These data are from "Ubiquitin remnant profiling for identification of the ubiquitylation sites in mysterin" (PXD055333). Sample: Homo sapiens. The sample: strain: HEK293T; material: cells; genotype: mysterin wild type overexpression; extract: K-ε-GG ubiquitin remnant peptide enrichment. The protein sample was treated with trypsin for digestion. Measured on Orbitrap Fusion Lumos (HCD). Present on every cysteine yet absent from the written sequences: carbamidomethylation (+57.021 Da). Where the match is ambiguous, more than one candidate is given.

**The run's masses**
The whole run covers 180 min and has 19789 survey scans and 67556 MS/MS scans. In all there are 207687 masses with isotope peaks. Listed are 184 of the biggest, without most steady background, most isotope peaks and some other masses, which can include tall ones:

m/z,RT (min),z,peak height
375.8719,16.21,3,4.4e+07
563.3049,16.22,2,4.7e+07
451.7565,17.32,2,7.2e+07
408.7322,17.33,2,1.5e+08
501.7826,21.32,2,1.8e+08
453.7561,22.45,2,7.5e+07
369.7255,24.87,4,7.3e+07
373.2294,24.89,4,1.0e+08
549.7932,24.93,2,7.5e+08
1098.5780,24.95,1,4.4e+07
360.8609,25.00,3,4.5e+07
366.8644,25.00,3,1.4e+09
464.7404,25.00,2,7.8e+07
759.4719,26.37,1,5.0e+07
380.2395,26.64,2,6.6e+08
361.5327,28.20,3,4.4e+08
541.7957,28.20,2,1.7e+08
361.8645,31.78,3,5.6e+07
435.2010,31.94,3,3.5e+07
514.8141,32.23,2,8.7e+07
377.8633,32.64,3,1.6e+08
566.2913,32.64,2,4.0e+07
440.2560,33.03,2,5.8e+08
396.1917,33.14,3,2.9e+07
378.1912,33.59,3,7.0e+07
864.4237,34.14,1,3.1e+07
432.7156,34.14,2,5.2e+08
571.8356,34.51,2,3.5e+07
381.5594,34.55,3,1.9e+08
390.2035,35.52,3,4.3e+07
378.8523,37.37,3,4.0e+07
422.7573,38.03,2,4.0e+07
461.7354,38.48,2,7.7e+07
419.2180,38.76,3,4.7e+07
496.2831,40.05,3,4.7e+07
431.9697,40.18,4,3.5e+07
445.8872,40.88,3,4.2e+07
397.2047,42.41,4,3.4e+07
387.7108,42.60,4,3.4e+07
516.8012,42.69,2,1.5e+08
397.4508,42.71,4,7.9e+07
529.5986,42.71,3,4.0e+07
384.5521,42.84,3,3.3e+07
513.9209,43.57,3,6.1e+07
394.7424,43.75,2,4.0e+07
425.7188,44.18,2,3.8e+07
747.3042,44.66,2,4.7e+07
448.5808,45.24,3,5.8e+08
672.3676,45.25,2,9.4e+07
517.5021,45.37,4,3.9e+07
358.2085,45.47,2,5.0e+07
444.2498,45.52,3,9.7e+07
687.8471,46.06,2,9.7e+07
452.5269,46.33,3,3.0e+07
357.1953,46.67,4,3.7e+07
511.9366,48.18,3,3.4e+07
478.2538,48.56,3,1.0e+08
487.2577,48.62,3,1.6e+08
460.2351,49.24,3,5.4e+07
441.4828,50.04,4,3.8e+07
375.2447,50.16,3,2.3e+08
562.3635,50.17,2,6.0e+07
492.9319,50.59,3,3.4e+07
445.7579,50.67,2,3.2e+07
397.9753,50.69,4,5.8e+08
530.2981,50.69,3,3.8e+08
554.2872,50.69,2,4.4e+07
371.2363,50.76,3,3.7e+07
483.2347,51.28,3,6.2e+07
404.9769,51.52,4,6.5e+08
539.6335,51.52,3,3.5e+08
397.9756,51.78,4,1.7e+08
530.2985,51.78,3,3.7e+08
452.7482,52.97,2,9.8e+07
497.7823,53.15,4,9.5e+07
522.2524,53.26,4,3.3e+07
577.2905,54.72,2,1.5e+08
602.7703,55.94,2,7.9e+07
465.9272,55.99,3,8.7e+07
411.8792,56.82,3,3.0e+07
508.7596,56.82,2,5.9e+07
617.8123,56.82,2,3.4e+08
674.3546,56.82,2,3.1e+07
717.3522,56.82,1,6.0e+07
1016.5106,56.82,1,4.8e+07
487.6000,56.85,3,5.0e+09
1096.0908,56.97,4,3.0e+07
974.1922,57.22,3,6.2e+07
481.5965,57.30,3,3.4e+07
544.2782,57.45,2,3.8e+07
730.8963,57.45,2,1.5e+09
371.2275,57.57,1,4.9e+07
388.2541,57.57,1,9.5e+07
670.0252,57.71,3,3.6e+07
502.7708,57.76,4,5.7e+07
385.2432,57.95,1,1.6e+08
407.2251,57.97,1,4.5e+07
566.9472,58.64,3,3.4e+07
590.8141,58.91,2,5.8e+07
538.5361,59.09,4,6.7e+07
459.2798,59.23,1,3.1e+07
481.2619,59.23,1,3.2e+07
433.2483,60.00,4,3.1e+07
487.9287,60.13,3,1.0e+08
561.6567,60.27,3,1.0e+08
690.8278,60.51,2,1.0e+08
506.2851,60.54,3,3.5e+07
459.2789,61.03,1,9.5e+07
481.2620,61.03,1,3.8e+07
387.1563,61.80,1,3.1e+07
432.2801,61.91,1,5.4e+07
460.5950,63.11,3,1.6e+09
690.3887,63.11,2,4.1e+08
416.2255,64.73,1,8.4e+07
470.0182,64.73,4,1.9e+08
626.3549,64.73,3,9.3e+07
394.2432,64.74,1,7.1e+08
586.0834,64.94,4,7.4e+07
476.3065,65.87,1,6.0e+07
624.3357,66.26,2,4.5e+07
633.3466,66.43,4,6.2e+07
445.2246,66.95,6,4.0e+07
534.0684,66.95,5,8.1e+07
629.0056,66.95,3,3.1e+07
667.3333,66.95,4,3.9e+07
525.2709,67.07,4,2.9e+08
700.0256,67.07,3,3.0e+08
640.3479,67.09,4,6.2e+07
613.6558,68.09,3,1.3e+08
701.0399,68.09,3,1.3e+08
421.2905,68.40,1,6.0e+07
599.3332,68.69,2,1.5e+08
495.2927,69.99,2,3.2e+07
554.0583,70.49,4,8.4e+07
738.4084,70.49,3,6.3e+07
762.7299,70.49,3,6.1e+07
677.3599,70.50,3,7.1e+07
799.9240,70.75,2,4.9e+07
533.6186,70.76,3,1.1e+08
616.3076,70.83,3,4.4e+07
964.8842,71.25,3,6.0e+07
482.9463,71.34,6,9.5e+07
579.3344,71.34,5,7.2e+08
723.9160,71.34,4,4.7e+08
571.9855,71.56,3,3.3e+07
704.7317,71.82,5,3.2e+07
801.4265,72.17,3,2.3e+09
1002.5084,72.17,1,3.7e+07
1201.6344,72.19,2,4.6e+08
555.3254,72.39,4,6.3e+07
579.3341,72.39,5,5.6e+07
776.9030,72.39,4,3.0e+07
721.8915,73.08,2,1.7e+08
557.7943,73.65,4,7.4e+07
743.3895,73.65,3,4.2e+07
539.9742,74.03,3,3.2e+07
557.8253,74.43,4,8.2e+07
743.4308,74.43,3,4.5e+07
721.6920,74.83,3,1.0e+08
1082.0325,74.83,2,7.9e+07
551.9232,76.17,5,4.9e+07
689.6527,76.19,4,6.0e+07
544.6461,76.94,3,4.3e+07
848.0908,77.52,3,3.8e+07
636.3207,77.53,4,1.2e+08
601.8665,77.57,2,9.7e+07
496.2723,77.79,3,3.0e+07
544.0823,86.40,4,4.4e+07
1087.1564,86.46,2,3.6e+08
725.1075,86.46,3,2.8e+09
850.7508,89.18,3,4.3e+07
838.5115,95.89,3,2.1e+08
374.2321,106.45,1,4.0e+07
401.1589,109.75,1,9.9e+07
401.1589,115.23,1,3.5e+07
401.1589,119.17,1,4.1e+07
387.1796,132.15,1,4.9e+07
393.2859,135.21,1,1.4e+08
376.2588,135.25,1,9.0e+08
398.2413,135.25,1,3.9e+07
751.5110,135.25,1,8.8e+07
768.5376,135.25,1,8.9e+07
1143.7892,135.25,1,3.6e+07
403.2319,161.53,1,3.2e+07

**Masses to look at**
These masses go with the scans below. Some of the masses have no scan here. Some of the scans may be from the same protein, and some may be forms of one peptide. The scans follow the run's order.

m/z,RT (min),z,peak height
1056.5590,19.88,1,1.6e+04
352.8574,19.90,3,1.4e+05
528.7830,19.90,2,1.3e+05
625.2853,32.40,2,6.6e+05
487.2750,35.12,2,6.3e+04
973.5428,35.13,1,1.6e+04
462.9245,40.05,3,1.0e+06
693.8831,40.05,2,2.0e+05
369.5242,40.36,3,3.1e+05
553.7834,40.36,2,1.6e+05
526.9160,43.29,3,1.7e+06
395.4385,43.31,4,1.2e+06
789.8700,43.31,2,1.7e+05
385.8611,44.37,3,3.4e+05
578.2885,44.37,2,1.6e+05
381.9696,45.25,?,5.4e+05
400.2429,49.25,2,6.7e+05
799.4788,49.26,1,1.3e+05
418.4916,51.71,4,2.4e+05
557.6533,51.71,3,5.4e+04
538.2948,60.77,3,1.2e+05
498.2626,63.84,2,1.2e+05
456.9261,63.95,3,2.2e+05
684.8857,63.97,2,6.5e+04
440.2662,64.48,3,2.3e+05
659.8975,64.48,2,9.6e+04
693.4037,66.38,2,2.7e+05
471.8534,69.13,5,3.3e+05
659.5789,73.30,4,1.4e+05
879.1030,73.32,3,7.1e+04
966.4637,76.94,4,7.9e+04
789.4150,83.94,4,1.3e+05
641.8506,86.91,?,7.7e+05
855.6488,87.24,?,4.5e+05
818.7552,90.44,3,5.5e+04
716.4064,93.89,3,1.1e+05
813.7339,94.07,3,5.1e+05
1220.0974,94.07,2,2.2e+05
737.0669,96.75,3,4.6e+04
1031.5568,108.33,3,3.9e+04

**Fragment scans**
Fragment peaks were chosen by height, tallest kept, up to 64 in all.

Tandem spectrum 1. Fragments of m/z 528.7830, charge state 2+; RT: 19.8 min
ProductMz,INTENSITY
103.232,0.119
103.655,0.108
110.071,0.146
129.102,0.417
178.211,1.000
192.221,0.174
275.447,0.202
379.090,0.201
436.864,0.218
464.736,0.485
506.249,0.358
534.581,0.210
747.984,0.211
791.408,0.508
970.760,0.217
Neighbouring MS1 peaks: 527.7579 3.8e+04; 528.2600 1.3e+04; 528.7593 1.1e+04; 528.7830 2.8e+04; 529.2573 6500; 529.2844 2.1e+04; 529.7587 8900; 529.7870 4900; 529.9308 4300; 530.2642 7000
Peptide call: KHGVYNPNK
Match probability: 0.90
Fragment ions:
110.071: Imm-H
129.102: y1-H2O
464.736: y8 2+
791.408: y7

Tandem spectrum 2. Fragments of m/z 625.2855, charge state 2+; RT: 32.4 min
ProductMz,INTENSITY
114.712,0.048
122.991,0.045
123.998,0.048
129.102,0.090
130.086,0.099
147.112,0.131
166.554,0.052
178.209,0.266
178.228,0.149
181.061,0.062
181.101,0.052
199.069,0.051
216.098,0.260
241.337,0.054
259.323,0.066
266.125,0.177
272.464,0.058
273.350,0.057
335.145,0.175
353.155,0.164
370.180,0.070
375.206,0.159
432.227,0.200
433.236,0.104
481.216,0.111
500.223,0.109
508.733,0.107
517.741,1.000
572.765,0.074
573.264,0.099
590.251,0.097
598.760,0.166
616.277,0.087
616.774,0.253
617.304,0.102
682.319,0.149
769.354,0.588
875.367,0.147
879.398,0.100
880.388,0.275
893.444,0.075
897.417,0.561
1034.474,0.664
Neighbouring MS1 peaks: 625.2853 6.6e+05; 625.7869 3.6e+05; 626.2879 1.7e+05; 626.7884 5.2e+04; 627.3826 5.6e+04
Peptide call: unassigned

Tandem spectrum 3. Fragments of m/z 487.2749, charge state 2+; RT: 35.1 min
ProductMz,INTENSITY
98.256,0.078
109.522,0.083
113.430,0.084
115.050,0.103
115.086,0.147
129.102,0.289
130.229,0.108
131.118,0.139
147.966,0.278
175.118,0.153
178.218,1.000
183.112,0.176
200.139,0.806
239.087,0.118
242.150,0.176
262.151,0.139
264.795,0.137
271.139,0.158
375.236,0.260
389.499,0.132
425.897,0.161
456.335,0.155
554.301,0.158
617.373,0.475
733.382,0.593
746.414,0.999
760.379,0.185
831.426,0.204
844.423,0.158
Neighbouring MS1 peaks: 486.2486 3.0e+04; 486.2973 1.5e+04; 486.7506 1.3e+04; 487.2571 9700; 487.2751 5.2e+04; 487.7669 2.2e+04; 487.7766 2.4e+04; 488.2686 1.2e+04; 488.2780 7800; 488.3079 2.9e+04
Peptide call: NLEK[+114.0429]ISR
Match probability: 0.99
Fragment ions:
175.118: y1
200.139: a2
262.151: y2
375.236: y3
617.373: y4
746.414: y5

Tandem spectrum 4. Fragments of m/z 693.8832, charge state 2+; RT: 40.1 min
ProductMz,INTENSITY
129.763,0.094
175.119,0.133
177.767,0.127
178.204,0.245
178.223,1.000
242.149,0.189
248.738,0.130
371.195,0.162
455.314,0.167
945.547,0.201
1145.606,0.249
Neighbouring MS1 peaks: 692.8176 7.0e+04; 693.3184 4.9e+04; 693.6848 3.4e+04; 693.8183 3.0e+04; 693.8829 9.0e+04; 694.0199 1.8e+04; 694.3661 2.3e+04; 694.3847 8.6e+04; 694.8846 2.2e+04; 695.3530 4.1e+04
Peptide call: IQEAGTEVVK[+114.0429]AK
Match probability: 0.85
Fragment ions:
242.149: b2
371.195: b3
945.547: y8
1145.606: y10

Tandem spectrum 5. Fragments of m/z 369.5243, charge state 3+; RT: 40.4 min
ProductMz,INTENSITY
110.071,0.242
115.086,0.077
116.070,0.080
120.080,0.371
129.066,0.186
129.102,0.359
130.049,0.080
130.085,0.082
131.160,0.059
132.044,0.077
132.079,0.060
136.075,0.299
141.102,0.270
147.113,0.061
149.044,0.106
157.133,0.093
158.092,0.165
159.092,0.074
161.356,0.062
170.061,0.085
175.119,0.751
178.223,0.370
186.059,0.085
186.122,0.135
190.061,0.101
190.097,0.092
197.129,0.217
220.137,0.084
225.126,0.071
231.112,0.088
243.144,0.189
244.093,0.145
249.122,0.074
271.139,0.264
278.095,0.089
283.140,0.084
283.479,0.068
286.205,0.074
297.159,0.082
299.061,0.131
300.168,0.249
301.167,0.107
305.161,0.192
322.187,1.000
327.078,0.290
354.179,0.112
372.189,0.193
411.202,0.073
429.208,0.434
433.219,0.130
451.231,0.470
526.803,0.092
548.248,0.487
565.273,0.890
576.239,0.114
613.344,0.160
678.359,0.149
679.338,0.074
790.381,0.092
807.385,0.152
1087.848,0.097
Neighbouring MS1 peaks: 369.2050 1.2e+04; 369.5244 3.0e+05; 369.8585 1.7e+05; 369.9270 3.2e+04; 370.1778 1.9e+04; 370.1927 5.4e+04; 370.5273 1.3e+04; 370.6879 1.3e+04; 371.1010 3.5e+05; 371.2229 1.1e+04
Peptide call: GK[+114.0429]ELNEFR
Match probability: 0.99
Fragment ions:
120.080: Imm-F
158.092: y1-NH3
175.119: y1
244.093: int NE
283.140: y4 2+
300.168: b2
305.161: y2-NH3
322.187: y2
354.179: int K[+114.0429]E-H2O
372.189: int K[+114.0429]E
411.202: b3-H2O
429.208: b3
433.219: y3-H2O
451.231: y3
548.248: y4-NH3
565.273: y4
678.359: y5
790.381: y6-NH3

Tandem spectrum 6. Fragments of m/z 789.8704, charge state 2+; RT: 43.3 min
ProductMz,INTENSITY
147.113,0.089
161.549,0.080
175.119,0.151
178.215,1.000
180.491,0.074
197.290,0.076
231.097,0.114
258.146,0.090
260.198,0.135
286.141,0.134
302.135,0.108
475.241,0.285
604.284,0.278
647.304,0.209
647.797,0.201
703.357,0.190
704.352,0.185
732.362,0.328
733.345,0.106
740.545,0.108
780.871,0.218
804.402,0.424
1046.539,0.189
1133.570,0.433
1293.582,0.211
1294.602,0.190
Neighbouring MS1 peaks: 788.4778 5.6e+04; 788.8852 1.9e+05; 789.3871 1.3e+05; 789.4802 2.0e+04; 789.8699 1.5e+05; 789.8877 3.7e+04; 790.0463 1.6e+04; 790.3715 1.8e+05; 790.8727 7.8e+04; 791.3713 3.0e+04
Peptide call: DGLCSK[+114.0429]TVEYHR
Match probability: 0.99
Fragment ions:
175.119: y1
258.146: a3
286.141: b3
475.241: y3
604.284: y4
647.304: y9 2+
703.357: y5
732.362: y11 2+
780.871: prec-H2O 2+
804.402: y6
1046.539: y7
1133.570: y8

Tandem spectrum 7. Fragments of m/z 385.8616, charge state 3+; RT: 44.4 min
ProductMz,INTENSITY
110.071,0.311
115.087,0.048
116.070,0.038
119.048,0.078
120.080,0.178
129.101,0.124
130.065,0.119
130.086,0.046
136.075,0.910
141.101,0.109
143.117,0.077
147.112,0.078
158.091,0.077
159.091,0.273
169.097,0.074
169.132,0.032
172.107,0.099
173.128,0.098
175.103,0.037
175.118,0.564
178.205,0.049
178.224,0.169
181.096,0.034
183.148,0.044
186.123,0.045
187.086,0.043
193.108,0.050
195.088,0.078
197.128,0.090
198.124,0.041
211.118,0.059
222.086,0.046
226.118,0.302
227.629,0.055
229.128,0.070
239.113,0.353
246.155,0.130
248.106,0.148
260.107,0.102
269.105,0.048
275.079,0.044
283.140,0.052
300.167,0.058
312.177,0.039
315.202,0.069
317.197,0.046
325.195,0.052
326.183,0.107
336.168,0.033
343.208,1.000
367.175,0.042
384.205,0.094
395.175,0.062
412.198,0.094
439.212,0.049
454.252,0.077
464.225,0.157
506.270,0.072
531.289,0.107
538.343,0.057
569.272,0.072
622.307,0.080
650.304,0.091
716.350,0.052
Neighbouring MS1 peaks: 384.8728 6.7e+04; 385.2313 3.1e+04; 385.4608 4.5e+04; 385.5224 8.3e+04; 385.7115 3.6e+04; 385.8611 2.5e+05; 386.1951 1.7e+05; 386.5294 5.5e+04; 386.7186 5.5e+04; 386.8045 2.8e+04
Peptide call: THPQWYPAR
Match probability: 0.99
Fragment ions:
110.071: Imm-H
136.075: Imm-Y
141.101: int PA-CO
158.091: y1-NH3
159.091: Imm-W
169.097: int PA
172.107: y3 2+
175.118: y1
198.124: int PQ-CO
211.118: a2
226.118: int PQ
229.128: y2-NH3
239.113: b2
246.155: y2
325.195: y3-H2O
326.183: y3-NH3
336.168: b3
343.208: y3
412.198: int PQW
464.225: b4
506.270: y4
622.307: a5
650.304: b5

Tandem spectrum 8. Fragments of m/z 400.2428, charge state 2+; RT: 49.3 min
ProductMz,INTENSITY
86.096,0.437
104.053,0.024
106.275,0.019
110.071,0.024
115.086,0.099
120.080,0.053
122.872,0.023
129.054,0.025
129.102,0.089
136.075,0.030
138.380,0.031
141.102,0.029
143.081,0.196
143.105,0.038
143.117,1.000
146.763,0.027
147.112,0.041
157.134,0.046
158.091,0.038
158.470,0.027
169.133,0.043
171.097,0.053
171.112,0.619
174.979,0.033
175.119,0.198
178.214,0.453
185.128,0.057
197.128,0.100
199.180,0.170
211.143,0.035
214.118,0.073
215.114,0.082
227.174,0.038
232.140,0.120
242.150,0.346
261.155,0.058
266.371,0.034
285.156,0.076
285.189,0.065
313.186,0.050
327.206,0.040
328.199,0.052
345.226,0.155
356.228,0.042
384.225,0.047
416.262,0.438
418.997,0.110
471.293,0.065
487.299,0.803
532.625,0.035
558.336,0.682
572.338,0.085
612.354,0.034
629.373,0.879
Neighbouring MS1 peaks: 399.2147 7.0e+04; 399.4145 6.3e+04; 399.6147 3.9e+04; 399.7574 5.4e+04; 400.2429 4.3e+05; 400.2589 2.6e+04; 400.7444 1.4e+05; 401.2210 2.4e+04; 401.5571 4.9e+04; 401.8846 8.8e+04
Peptide call: LGAAAAGLR
Match probability: 0.98
Fragment ions:
86.096: Imm-L/I
115.086: int AA-CO
143.081: int AA
143.117: a2
158.091: y1-NH3
171.112: b2
175.119: y1
214.118: int AAA
242.150: b3
285.156: int AAAA
313.186: b4
328.199: y3-NH3
345.226: y3
356.228: a5
384.225: b5
416.262: y4
487.299: y5
558.336: y6
629.373: y7

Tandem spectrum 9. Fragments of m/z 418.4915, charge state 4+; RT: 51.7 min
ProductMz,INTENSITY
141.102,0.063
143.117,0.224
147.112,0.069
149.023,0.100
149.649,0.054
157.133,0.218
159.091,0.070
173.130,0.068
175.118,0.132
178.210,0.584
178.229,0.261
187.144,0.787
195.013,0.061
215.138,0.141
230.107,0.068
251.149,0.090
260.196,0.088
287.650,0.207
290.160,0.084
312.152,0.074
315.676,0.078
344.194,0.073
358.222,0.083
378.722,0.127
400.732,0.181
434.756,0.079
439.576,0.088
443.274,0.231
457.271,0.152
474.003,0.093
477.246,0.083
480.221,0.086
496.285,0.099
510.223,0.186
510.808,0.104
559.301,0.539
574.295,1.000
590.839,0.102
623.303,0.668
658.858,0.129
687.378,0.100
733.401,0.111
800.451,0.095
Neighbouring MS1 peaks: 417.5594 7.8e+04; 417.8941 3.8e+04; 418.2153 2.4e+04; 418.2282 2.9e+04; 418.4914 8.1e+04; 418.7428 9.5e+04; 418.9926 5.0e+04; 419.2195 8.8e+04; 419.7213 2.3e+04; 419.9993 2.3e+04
Peptide call: ALGLHK[+114.0429]LHLPNTSR
Match probability: 0.99
Fragment ions:
157.133: a2
175.118: y1
287.650: y5 2+
344.194: y6 2+
400.732: y13 4+
439.576: y10 3+
477.246: y4
496.285: y12 3+
574.295: y5
658.858: y10 2+
687.378: y6
800.451: y13 2+

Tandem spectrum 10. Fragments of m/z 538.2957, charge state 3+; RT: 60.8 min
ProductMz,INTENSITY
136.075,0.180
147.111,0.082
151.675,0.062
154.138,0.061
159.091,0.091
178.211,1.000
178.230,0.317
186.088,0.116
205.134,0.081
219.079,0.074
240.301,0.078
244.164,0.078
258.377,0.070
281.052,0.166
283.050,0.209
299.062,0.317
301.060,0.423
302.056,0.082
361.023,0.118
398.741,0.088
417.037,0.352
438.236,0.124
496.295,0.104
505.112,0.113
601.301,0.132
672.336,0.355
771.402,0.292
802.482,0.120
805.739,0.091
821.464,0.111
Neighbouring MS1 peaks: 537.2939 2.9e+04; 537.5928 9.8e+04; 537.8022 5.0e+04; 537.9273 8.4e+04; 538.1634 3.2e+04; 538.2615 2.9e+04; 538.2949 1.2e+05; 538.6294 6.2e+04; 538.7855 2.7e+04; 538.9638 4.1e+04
Peptide call: QSISK[+114.0429]ALVAYYQK
Match probability: 0.90
Fragment ions:
136.075: Imm-Y
147.111: y1
438.236: y3
601.301: y4
672.336: y5
771.402: y6

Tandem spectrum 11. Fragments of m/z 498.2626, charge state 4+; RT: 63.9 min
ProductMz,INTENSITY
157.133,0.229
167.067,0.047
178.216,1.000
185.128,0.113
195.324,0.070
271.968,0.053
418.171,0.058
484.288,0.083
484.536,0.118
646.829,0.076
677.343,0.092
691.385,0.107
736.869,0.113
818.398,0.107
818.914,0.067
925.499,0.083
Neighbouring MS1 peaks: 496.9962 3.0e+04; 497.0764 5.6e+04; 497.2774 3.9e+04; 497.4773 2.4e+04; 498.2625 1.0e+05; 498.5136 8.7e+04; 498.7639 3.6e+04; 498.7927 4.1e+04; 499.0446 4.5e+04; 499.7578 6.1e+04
Peptide call: ALVAYYQK[+114.0429]YVDEASKK
Match probability: 0.70
Lower-ranked matches: ALVAYYQKYVDEASK[+114.0429]K (0.15)
Localization is not certain.
Fragment ions under the best match:
157.133: a2
185.128: b2
646.829: y10-NH3 2+
677.343: y6
736.869: y11 2+
818.398: y12 2+

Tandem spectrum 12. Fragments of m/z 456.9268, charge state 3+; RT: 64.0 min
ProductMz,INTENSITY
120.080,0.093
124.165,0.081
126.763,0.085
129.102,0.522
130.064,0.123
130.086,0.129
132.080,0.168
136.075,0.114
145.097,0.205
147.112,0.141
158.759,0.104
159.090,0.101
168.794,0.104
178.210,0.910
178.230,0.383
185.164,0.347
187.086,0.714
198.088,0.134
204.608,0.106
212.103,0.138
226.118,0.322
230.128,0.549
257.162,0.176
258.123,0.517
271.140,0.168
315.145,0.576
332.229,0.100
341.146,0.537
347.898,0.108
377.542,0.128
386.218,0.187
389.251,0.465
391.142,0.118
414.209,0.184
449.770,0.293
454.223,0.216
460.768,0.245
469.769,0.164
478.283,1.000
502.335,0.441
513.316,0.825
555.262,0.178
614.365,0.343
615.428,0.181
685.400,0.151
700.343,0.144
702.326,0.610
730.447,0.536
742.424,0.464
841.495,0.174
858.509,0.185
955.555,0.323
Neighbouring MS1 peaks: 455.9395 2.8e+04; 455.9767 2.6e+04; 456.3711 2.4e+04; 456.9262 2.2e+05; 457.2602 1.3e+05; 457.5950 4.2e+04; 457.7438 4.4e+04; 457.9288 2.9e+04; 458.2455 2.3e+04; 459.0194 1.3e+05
Peptide call: AWGVPQDLIK[+114.0429]K
Match probability: 0.99
Fragment ions:
129.102: y1-H2O
130.086: y1-NH3
147.112: y1
159.090: Imm-W
230.128: a2
258.123: b2
315.145: b3
341.146: int PQD
386.218: a4
389.251: y2
414.209: b4
469.769: y7-NH3 2+
478.283: y7 2+
502.335: y3
615.428: y4
730.447: y5
858.509: y6
955.555: y7

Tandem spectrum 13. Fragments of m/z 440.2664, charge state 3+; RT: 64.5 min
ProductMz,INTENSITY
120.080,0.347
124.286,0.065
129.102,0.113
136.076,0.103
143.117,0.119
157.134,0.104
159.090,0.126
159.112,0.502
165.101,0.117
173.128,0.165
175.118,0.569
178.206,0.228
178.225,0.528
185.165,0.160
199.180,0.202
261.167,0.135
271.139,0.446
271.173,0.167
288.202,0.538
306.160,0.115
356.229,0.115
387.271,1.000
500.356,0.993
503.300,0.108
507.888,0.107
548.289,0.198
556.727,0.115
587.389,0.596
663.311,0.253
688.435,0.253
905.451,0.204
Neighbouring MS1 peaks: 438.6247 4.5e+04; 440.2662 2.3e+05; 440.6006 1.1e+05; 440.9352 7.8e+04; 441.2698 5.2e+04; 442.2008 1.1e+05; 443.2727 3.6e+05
Peptide call: IK[+114.0429]FQTSLVLR
Match probability: 0.99
Fragment ions:
120.080: Imm-F
175.118: y1
271.173: y2-NH3
288.202: y2
356.229: b2
387.271: y3
500.356: y4
503.300: b3
587.389: y5
688.435: y6

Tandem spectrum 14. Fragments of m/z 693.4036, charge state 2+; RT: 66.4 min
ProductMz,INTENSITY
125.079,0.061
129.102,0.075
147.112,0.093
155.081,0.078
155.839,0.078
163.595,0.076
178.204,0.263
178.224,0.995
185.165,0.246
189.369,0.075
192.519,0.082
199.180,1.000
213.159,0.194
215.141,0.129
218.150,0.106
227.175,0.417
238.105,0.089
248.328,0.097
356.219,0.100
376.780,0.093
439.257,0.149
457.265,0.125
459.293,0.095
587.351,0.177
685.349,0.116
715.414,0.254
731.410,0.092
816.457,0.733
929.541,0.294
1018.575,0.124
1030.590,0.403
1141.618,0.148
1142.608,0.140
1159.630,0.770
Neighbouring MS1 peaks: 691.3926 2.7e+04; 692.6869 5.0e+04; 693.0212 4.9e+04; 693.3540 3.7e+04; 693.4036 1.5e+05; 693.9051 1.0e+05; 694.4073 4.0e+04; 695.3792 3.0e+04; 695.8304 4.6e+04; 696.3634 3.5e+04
Peptide call: IIETLTQQLQAK
Match probability: 0.99
Fragment ions:
129.102: y1-H2O
147.112: y1
199.180: a2
215.141: int TL
218.150: y2
227.175: b2
356.219: b3
439.257: b4-H2O
457.265: b4
459.293: y4
587.351: y5
715.414: y6
816.457: y7
929.541: y8
1030.590: y9
1141.618: y10-H2O
1142.608: y10-NH3
1159.630: y10

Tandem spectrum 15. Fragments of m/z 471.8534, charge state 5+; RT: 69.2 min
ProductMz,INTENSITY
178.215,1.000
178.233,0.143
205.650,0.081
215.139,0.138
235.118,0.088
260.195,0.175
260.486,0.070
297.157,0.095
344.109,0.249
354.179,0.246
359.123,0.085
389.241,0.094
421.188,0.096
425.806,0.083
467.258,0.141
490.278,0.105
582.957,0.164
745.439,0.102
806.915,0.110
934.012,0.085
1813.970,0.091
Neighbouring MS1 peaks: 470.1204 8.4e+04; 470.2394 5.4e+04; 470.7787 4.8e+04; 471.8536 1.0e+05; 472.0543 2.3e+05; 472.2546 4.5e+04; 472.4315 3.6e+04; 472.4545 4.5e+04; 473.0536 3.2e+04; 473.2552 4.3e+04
Peptide call: EK[+114.0429]LCFLDKVEPHATIAEIK
Match probability: 0.60
Fragment ions:
260.195: y2
354.179: b2-H2O
389.241: y3
421.188: int LCF
467.258: b3-H2O
490.278: y9 2+
745.439: y7

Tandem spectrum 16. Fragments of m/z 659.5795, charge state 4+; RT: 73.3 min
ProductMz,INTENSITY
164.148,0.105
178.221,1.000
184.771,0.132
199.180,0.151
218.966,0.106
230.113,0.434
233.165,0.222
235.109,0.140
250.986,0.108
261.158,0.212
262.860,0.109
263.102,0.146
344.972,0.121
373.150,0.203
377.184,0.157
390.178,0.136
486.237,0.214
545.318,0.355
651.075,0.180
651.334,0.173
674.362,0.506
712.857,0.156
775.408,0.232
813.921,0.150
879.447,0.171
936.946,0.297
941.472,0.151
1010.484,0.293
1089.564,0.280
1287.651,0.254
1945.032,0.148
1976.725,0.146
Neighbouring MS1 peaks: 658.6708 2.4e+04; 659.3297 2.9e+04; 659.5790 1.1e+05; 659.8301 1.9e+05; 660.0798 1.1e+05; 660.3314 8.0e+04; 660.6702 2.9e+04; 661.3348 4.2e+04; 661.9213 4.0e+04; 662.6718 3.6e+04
Peptide call: QNFLLFDMTTHPVTNTTEK[+114.0429]QR
Match probability: 0.99
Fragment ions:
233.165: int FL-CO
235.109: int FD-CO
261.158: int FL
263.102: int FD
373.150: b3-NH3
390.178: b3
486.237: b4-NH3
545.318: y3
674.362: y4
712.857: y11 2+
775.408: y5
813.921: y13 2+
879.447: y14 2+
936.946: y15 2+
1010.484: y16 2+
1287.651: y10

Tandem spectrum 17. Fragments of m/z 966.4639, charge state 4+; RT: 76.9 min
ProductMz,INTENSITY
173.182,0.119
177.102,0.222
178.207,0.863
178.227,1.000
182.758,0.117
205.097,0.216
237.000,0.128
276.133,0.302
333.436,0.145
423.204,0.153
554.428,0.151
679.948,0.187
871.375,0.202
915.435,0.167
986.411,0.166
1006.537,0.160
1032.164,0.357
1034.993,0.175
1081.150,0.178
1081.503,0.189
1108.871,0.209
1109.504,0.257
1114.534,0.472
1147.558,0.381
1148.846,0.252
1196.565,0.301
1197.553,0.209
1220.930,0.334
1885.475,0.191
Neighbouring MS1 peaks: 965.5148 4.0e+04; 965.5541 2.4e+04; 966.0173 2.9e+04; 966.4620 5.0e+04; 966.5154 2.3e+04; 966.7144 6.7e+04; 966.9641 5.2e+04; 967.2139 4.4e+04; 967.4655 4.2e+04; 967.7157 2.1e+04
Peptide call: no confident match

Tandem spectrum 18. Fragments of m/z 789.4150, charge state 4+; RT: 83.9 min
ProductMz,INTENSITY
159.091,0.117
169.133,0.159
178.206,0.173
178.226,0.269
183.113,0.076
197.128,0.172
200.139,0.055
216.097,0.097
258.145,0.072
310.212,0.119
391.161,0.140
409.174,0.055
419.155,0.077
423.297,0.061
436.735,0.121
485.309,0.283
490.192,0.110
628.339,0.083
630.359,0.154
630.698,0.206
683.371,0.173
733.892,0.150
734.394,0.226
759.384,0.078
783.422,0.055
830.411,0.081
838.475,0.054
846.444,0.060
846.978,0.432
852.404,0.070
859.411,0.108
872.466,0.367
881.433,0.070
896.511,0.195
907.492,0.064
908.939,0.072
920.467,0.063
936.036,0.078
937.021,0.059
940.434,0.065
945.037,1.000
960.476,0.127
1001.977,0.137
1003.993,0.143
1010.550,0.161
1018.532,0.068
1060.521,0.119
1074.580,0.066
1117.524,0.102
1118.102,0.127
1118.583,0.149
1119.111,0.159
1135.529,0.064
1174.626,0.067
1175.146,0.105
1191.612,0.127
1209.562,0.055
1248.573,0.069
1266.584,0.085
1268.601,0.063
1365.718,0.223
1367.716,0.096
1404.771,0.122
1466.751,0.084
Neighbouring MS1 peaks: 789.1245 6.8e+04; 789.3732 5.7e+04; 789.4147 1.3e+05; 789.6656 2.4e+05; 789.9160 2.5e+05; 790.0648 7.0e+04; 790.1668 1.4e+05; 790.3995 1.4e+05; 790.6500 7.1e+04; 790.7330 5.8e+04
Peptide call: ESGYAGK[+114.0429]ISQMPVILTPLHFDRDPLQK
Match probability: 0.90
Fragment ions:
169.133: int PV-CO
197.128: int PV
216.097: int SQ
258.145: y2-NH3
310.212: int PVI
419.155: b4-H2O
423.297: int PVIL
485.309: y4
490.192: b5-H2O
630.359: y16 3+
630.698: y16 3+ isotope
683.371: y11 2+
733.892: y12 2+
734.394: y12 2+ isotope
783.422: y20 3+
838.475: y14-NH3 2+
846.978: y14 2+
896.511: y15 2+
936.036: y16-H2O 2+
945.037: y16 2+
1010.550: y17 2+
1018.532: y8
1074.580: y18 2+
1117.524: b10-H2O
1118.102: y19 2+
1135.529: b10
1174.626: y20 2+
1191.612: b21-NH3 2+
1248.573: b11-H2O
1266.584: b11
1365.718: y11
1466.751: y12

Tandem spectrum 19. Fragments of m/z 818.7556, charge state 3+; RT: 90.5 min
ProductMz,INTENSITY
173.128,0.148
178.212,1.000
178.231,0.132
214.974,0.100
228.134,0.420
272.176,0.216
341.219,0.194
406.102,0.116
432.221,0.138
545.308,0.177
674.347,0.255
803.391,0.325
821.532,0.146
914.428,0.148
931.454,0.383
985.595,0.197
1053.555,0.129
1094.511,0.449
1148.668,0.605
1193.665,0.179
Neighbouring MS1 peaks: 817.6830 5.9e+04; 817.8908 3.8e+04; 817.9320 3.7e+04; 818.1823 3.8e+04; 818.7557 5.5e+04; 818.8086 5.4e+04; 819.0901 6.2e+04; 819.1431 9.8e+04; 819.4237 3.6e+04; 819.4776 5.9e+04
Peptide call: LNILK[+114.0429]ESLTSFYQEEIQER
Match probability: 0.90
Fragment ions:
228.134: b2
341.219: b3
432.221: y3
545.308: y4
674.347: y5
803.391: y6
914.428: y7-NH3
931.454: y7
1094.511: y8

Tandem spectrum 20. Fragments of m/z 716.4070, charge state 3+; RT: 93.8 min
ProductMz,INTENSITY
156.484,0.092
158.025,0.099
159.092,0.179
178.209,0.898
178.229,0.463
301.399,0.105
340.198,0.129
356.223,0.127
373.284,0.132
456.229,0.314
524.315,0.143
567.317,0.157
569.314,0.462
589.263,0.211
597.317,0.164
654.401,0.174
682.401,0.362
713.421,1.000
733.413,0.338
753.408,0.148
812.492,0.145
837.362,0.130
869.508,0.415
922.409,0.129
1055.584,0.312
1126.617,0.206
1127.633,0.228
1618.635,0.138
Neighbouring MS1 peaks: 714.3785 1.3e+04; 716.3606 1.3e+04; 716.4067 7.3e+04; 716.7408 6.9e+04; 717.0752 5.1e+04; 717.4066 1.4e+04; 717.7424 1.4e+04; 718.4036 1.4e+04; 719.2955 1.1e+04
Peptide call: LPMNLLPK[+114.0429]AWGVPQDLIK
Match probability: 0.99
Fragment ions:
159.092: Imm-W
340.198: int PK[+114.0429]
373.284: y3
456.229: b4
567.317: int PQDLI
569.314: b5
597.317: int PK[+114.0429]AW
654.401: a6
682.401: b6
713.421: y6
733.413: y12 2+
753.408: int PK[+114.0429]AWGV
812.492: y7
869.508: y8
1055.584: y9
1126.617: y10

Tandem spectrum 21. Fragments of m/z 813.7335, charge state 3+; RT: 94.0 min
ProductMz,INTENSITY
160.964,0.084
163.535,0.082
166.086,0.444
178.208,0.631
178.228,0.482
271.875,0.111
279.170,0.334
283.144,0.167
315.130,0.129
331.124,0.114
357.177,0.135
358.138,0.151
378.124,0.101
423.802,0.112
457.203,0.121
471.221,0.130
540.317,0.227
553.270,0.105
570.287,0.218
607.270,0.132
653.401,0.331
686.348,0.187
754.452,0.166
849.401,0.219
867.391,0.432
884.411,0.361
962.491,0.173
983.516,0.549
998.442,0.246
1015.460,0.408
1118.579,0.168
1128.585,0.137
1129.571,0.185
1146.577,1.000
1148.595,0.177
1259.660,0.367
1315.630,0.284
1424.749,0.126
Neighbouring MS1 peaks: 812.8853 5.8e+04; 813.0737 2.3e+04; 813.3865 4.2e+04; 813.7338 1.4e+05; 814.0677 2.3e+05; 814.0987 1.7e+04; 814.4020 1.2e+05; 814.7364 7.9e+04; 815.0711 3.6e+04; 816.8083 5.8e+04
Peptide call: LDQNVNEAMPSLK[+114.0429]ITNDYIF
Match probability: 0.90
Fragment ions:
166.086: y1
279.170: y2
315.130: int NEA
331.124: int TND
357.177: b3
358.138: int DQN
457.203: int DQNV
471.221: b4
540.317: int PSLK[+114.0429]
570.287: b5
653.401: int PSLK[+114.0429]I
867.391: b8-NH3
884.411: b8
1015.460: b9
1424.749: y11

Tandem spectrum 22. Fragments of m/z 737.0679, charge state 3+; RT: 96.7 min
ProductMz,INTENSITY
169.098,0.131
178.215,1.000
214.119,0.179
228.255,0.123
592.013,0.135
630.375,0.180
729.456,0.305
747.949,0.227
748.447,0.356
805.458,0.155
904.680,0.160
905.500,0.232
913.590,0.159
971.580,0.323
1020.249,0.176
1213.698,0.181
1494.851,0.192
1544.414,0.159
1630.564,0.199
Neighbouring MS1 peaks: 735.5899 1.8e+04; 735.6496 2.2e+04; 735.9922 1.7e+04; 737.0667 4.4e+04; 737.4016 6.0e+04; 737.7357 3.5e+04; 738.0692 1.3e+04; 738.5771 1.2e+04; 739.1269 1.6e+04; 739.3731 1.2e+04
Peptide call: VNWAEDPALK[+114.0429]EIVLQLEK
Match probability: 0.90
Fragment ions:
214.119: b2
630.375: y5
729.456: y6
747.949: y12 2+
748.447: y12 2+ isotope
805.458: y13 2+
905.500: y15 2+
971.580: y8
1213.698: y9

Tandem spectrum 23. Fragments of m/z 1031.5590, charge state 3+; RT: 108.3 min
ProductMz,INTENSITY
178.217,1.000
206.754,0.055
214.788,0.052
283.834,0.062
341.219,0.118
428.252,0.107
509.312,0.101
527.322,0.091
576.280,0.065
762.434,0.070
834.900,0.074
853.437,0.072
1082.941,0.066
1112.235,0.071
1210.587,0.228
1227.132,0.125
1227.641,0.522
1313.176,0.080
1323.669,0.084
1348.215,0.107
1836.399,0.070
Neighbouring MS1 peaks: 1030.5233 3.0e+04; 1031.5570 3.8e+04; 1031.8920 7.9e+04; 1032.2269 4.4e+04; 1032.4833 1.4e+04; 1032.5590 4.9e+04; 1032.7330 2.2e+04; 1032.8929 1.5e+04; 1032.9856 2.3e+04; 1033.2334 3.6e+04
Peptide call: unassigned

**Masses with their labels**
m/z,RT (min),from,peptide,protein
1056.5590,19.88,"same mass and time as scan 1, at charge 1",KHGVYNPNK,MDH2
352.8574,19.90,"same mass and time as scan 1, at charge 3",KHGVYNPNK,MDH2
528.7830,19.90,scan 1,KHGVYNPNK,MDH2
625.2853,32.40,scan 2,unknown,-
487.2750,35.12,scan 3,NLEK[+114.0429]ISR,CENPH
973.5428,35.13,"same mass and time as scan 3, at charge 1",NLEK[+114.0429]ISR,CENPH
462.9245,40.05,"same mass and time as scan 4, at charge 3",IQEAGTEVVK[+114.0429]AK,MDH2
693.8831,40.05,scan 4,IQEAGTEVVK[+114.0429]AK,MDH2
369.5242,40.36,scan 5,GK[+114.0429]ELNEFR,PFDN2
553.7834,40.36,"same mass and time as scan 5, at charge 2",GK[+114.0429]ELNEFR,PFDN2
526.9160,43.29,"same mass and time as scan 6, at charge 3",DGLCSK[+114.0429]TVEYHR,KCT2 (or a close relative)
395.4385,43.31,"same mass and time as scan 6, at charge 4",DGLCSK[+114.0429]TVEYHR,KCT2 (or a close relative)
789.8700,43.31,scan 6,DGLCSK[+114.0429]TVEYHR,KCT2 (or a close relative)
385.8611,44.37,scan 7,THPQWYPAR,TECR
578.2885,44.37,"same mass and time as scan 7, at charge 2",THPQWYPAR,TECR
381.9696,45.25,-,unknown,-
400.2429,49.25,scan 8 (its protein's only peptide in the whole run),LGAAAAGLR,SP7 (rests on one peptide)
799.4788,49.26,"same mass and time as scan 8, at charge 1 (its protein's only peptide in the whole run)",LGAAAAGLR,SP7 (rests on one peptide)
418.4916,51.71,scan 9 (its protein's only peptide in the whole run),ALGLHK[+114.0429]LHLPNTSR,LMBR1 (rests on one peptide)
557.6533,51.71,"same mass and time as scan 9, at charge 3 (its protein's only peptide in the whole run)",ALGLHK[+114.0429]LHLPNTSR,LMBR1 (rests on one peptide)
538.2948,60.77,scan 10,QSISK[+114.0429]ALVAYYQK,RPS16
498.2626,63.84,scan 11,ALVAYYQK[+114.0429]YVDEASKK (site uncertain),RPS16
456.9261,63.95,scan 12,AWGVPQDLIK[+114.0429]K,VCPIP1
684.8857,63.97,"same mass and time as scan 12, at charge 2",AWGVPQDLIK[+114.0429]K,VCPIP1
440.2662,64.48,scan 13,IK[+114.0429]FQTSLVLR,PKP4
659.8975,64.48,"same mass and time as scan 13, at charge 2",IK[+114.0429]FQTSLVLR,PKP4
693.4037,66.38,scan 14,IIETLTQQLQAK,PFDN2
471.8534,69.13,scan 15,EK[+114.0429]LCFLDKVEPHATIAEIK (uncertain),"TECR, if the peptide is right"
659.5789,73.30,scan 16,QNFLLFDMTTHPVTNTTEK[+114.0429]QR,GOLPH3L
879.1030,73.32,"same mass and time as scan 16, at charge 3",QNFLLFDMTTHPVTNTTEK[+114.0429]QR,GOLPH3L
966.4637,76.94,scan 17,unknown,-
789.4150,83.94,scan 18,ESGYAGK[+114.0429]ISQMPVILTPLHFDRDPLQK,GMPS
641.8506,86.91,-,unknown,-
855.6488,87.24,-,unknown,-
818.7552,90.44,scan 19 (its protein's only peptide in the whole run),LNILK[+114.0429]ESLTSFYQEEIQER,KIF20A (rests on one peptide)
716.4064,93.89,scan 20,LPMNLLPK[+114.0429]AWGVPQDLIK,VCPIP1
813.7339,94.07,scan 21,LDQNVNEAMPSLK[+114.0429]ITNDYIF,KCT2 (or a close relative)
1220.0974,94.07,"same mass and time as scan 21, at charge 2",LDQNVNEAMPSLK[+114.0429]ITNDYIF,KCT2 (or a close relative)
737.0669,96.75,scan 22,VNWAEDPALK[+114.0429]EIVLQLEK,CENPH
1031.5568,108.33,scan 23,unknown,-

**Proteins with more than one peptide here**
- Scans 1 and 4: 2 peptides of Malate dehydrogenase, mitochondrial (MDH2, P40926). These scans cover residues 157-165 and 230-241 of its 338 residues.
- Scans 3 and 22: 2 peptides of Centromere protein H (CENPH, Q9H3R5). These scans cover residues 115-121 and 225-242 of its 247 residues.
- Scans 5 and 14: 2 peptides of Prefoldin subunit 2 (PFDN2, Q9UHV9). These scans cover residues 100-119 of its 154 residues.
- Scans 6 and 21: 2 peptides of Keratinocyte-associated transmembrane protein 2 (KCT2, Q8NC54). These scans cover residues 234-265 of its 265 residues.
- Scans 10 and 11: 2 peptides of Small ribosomal subunit protein uS9 (RPS16, P62249). These scans cover residues 86-106 of its 146 residues.
- Scans 12 and 20: 2 peptides of Deubiquitinating protein VCPIP1 (VCPIP1, Q96JH7). These scans cover residues 369-387 of its 1222 residues.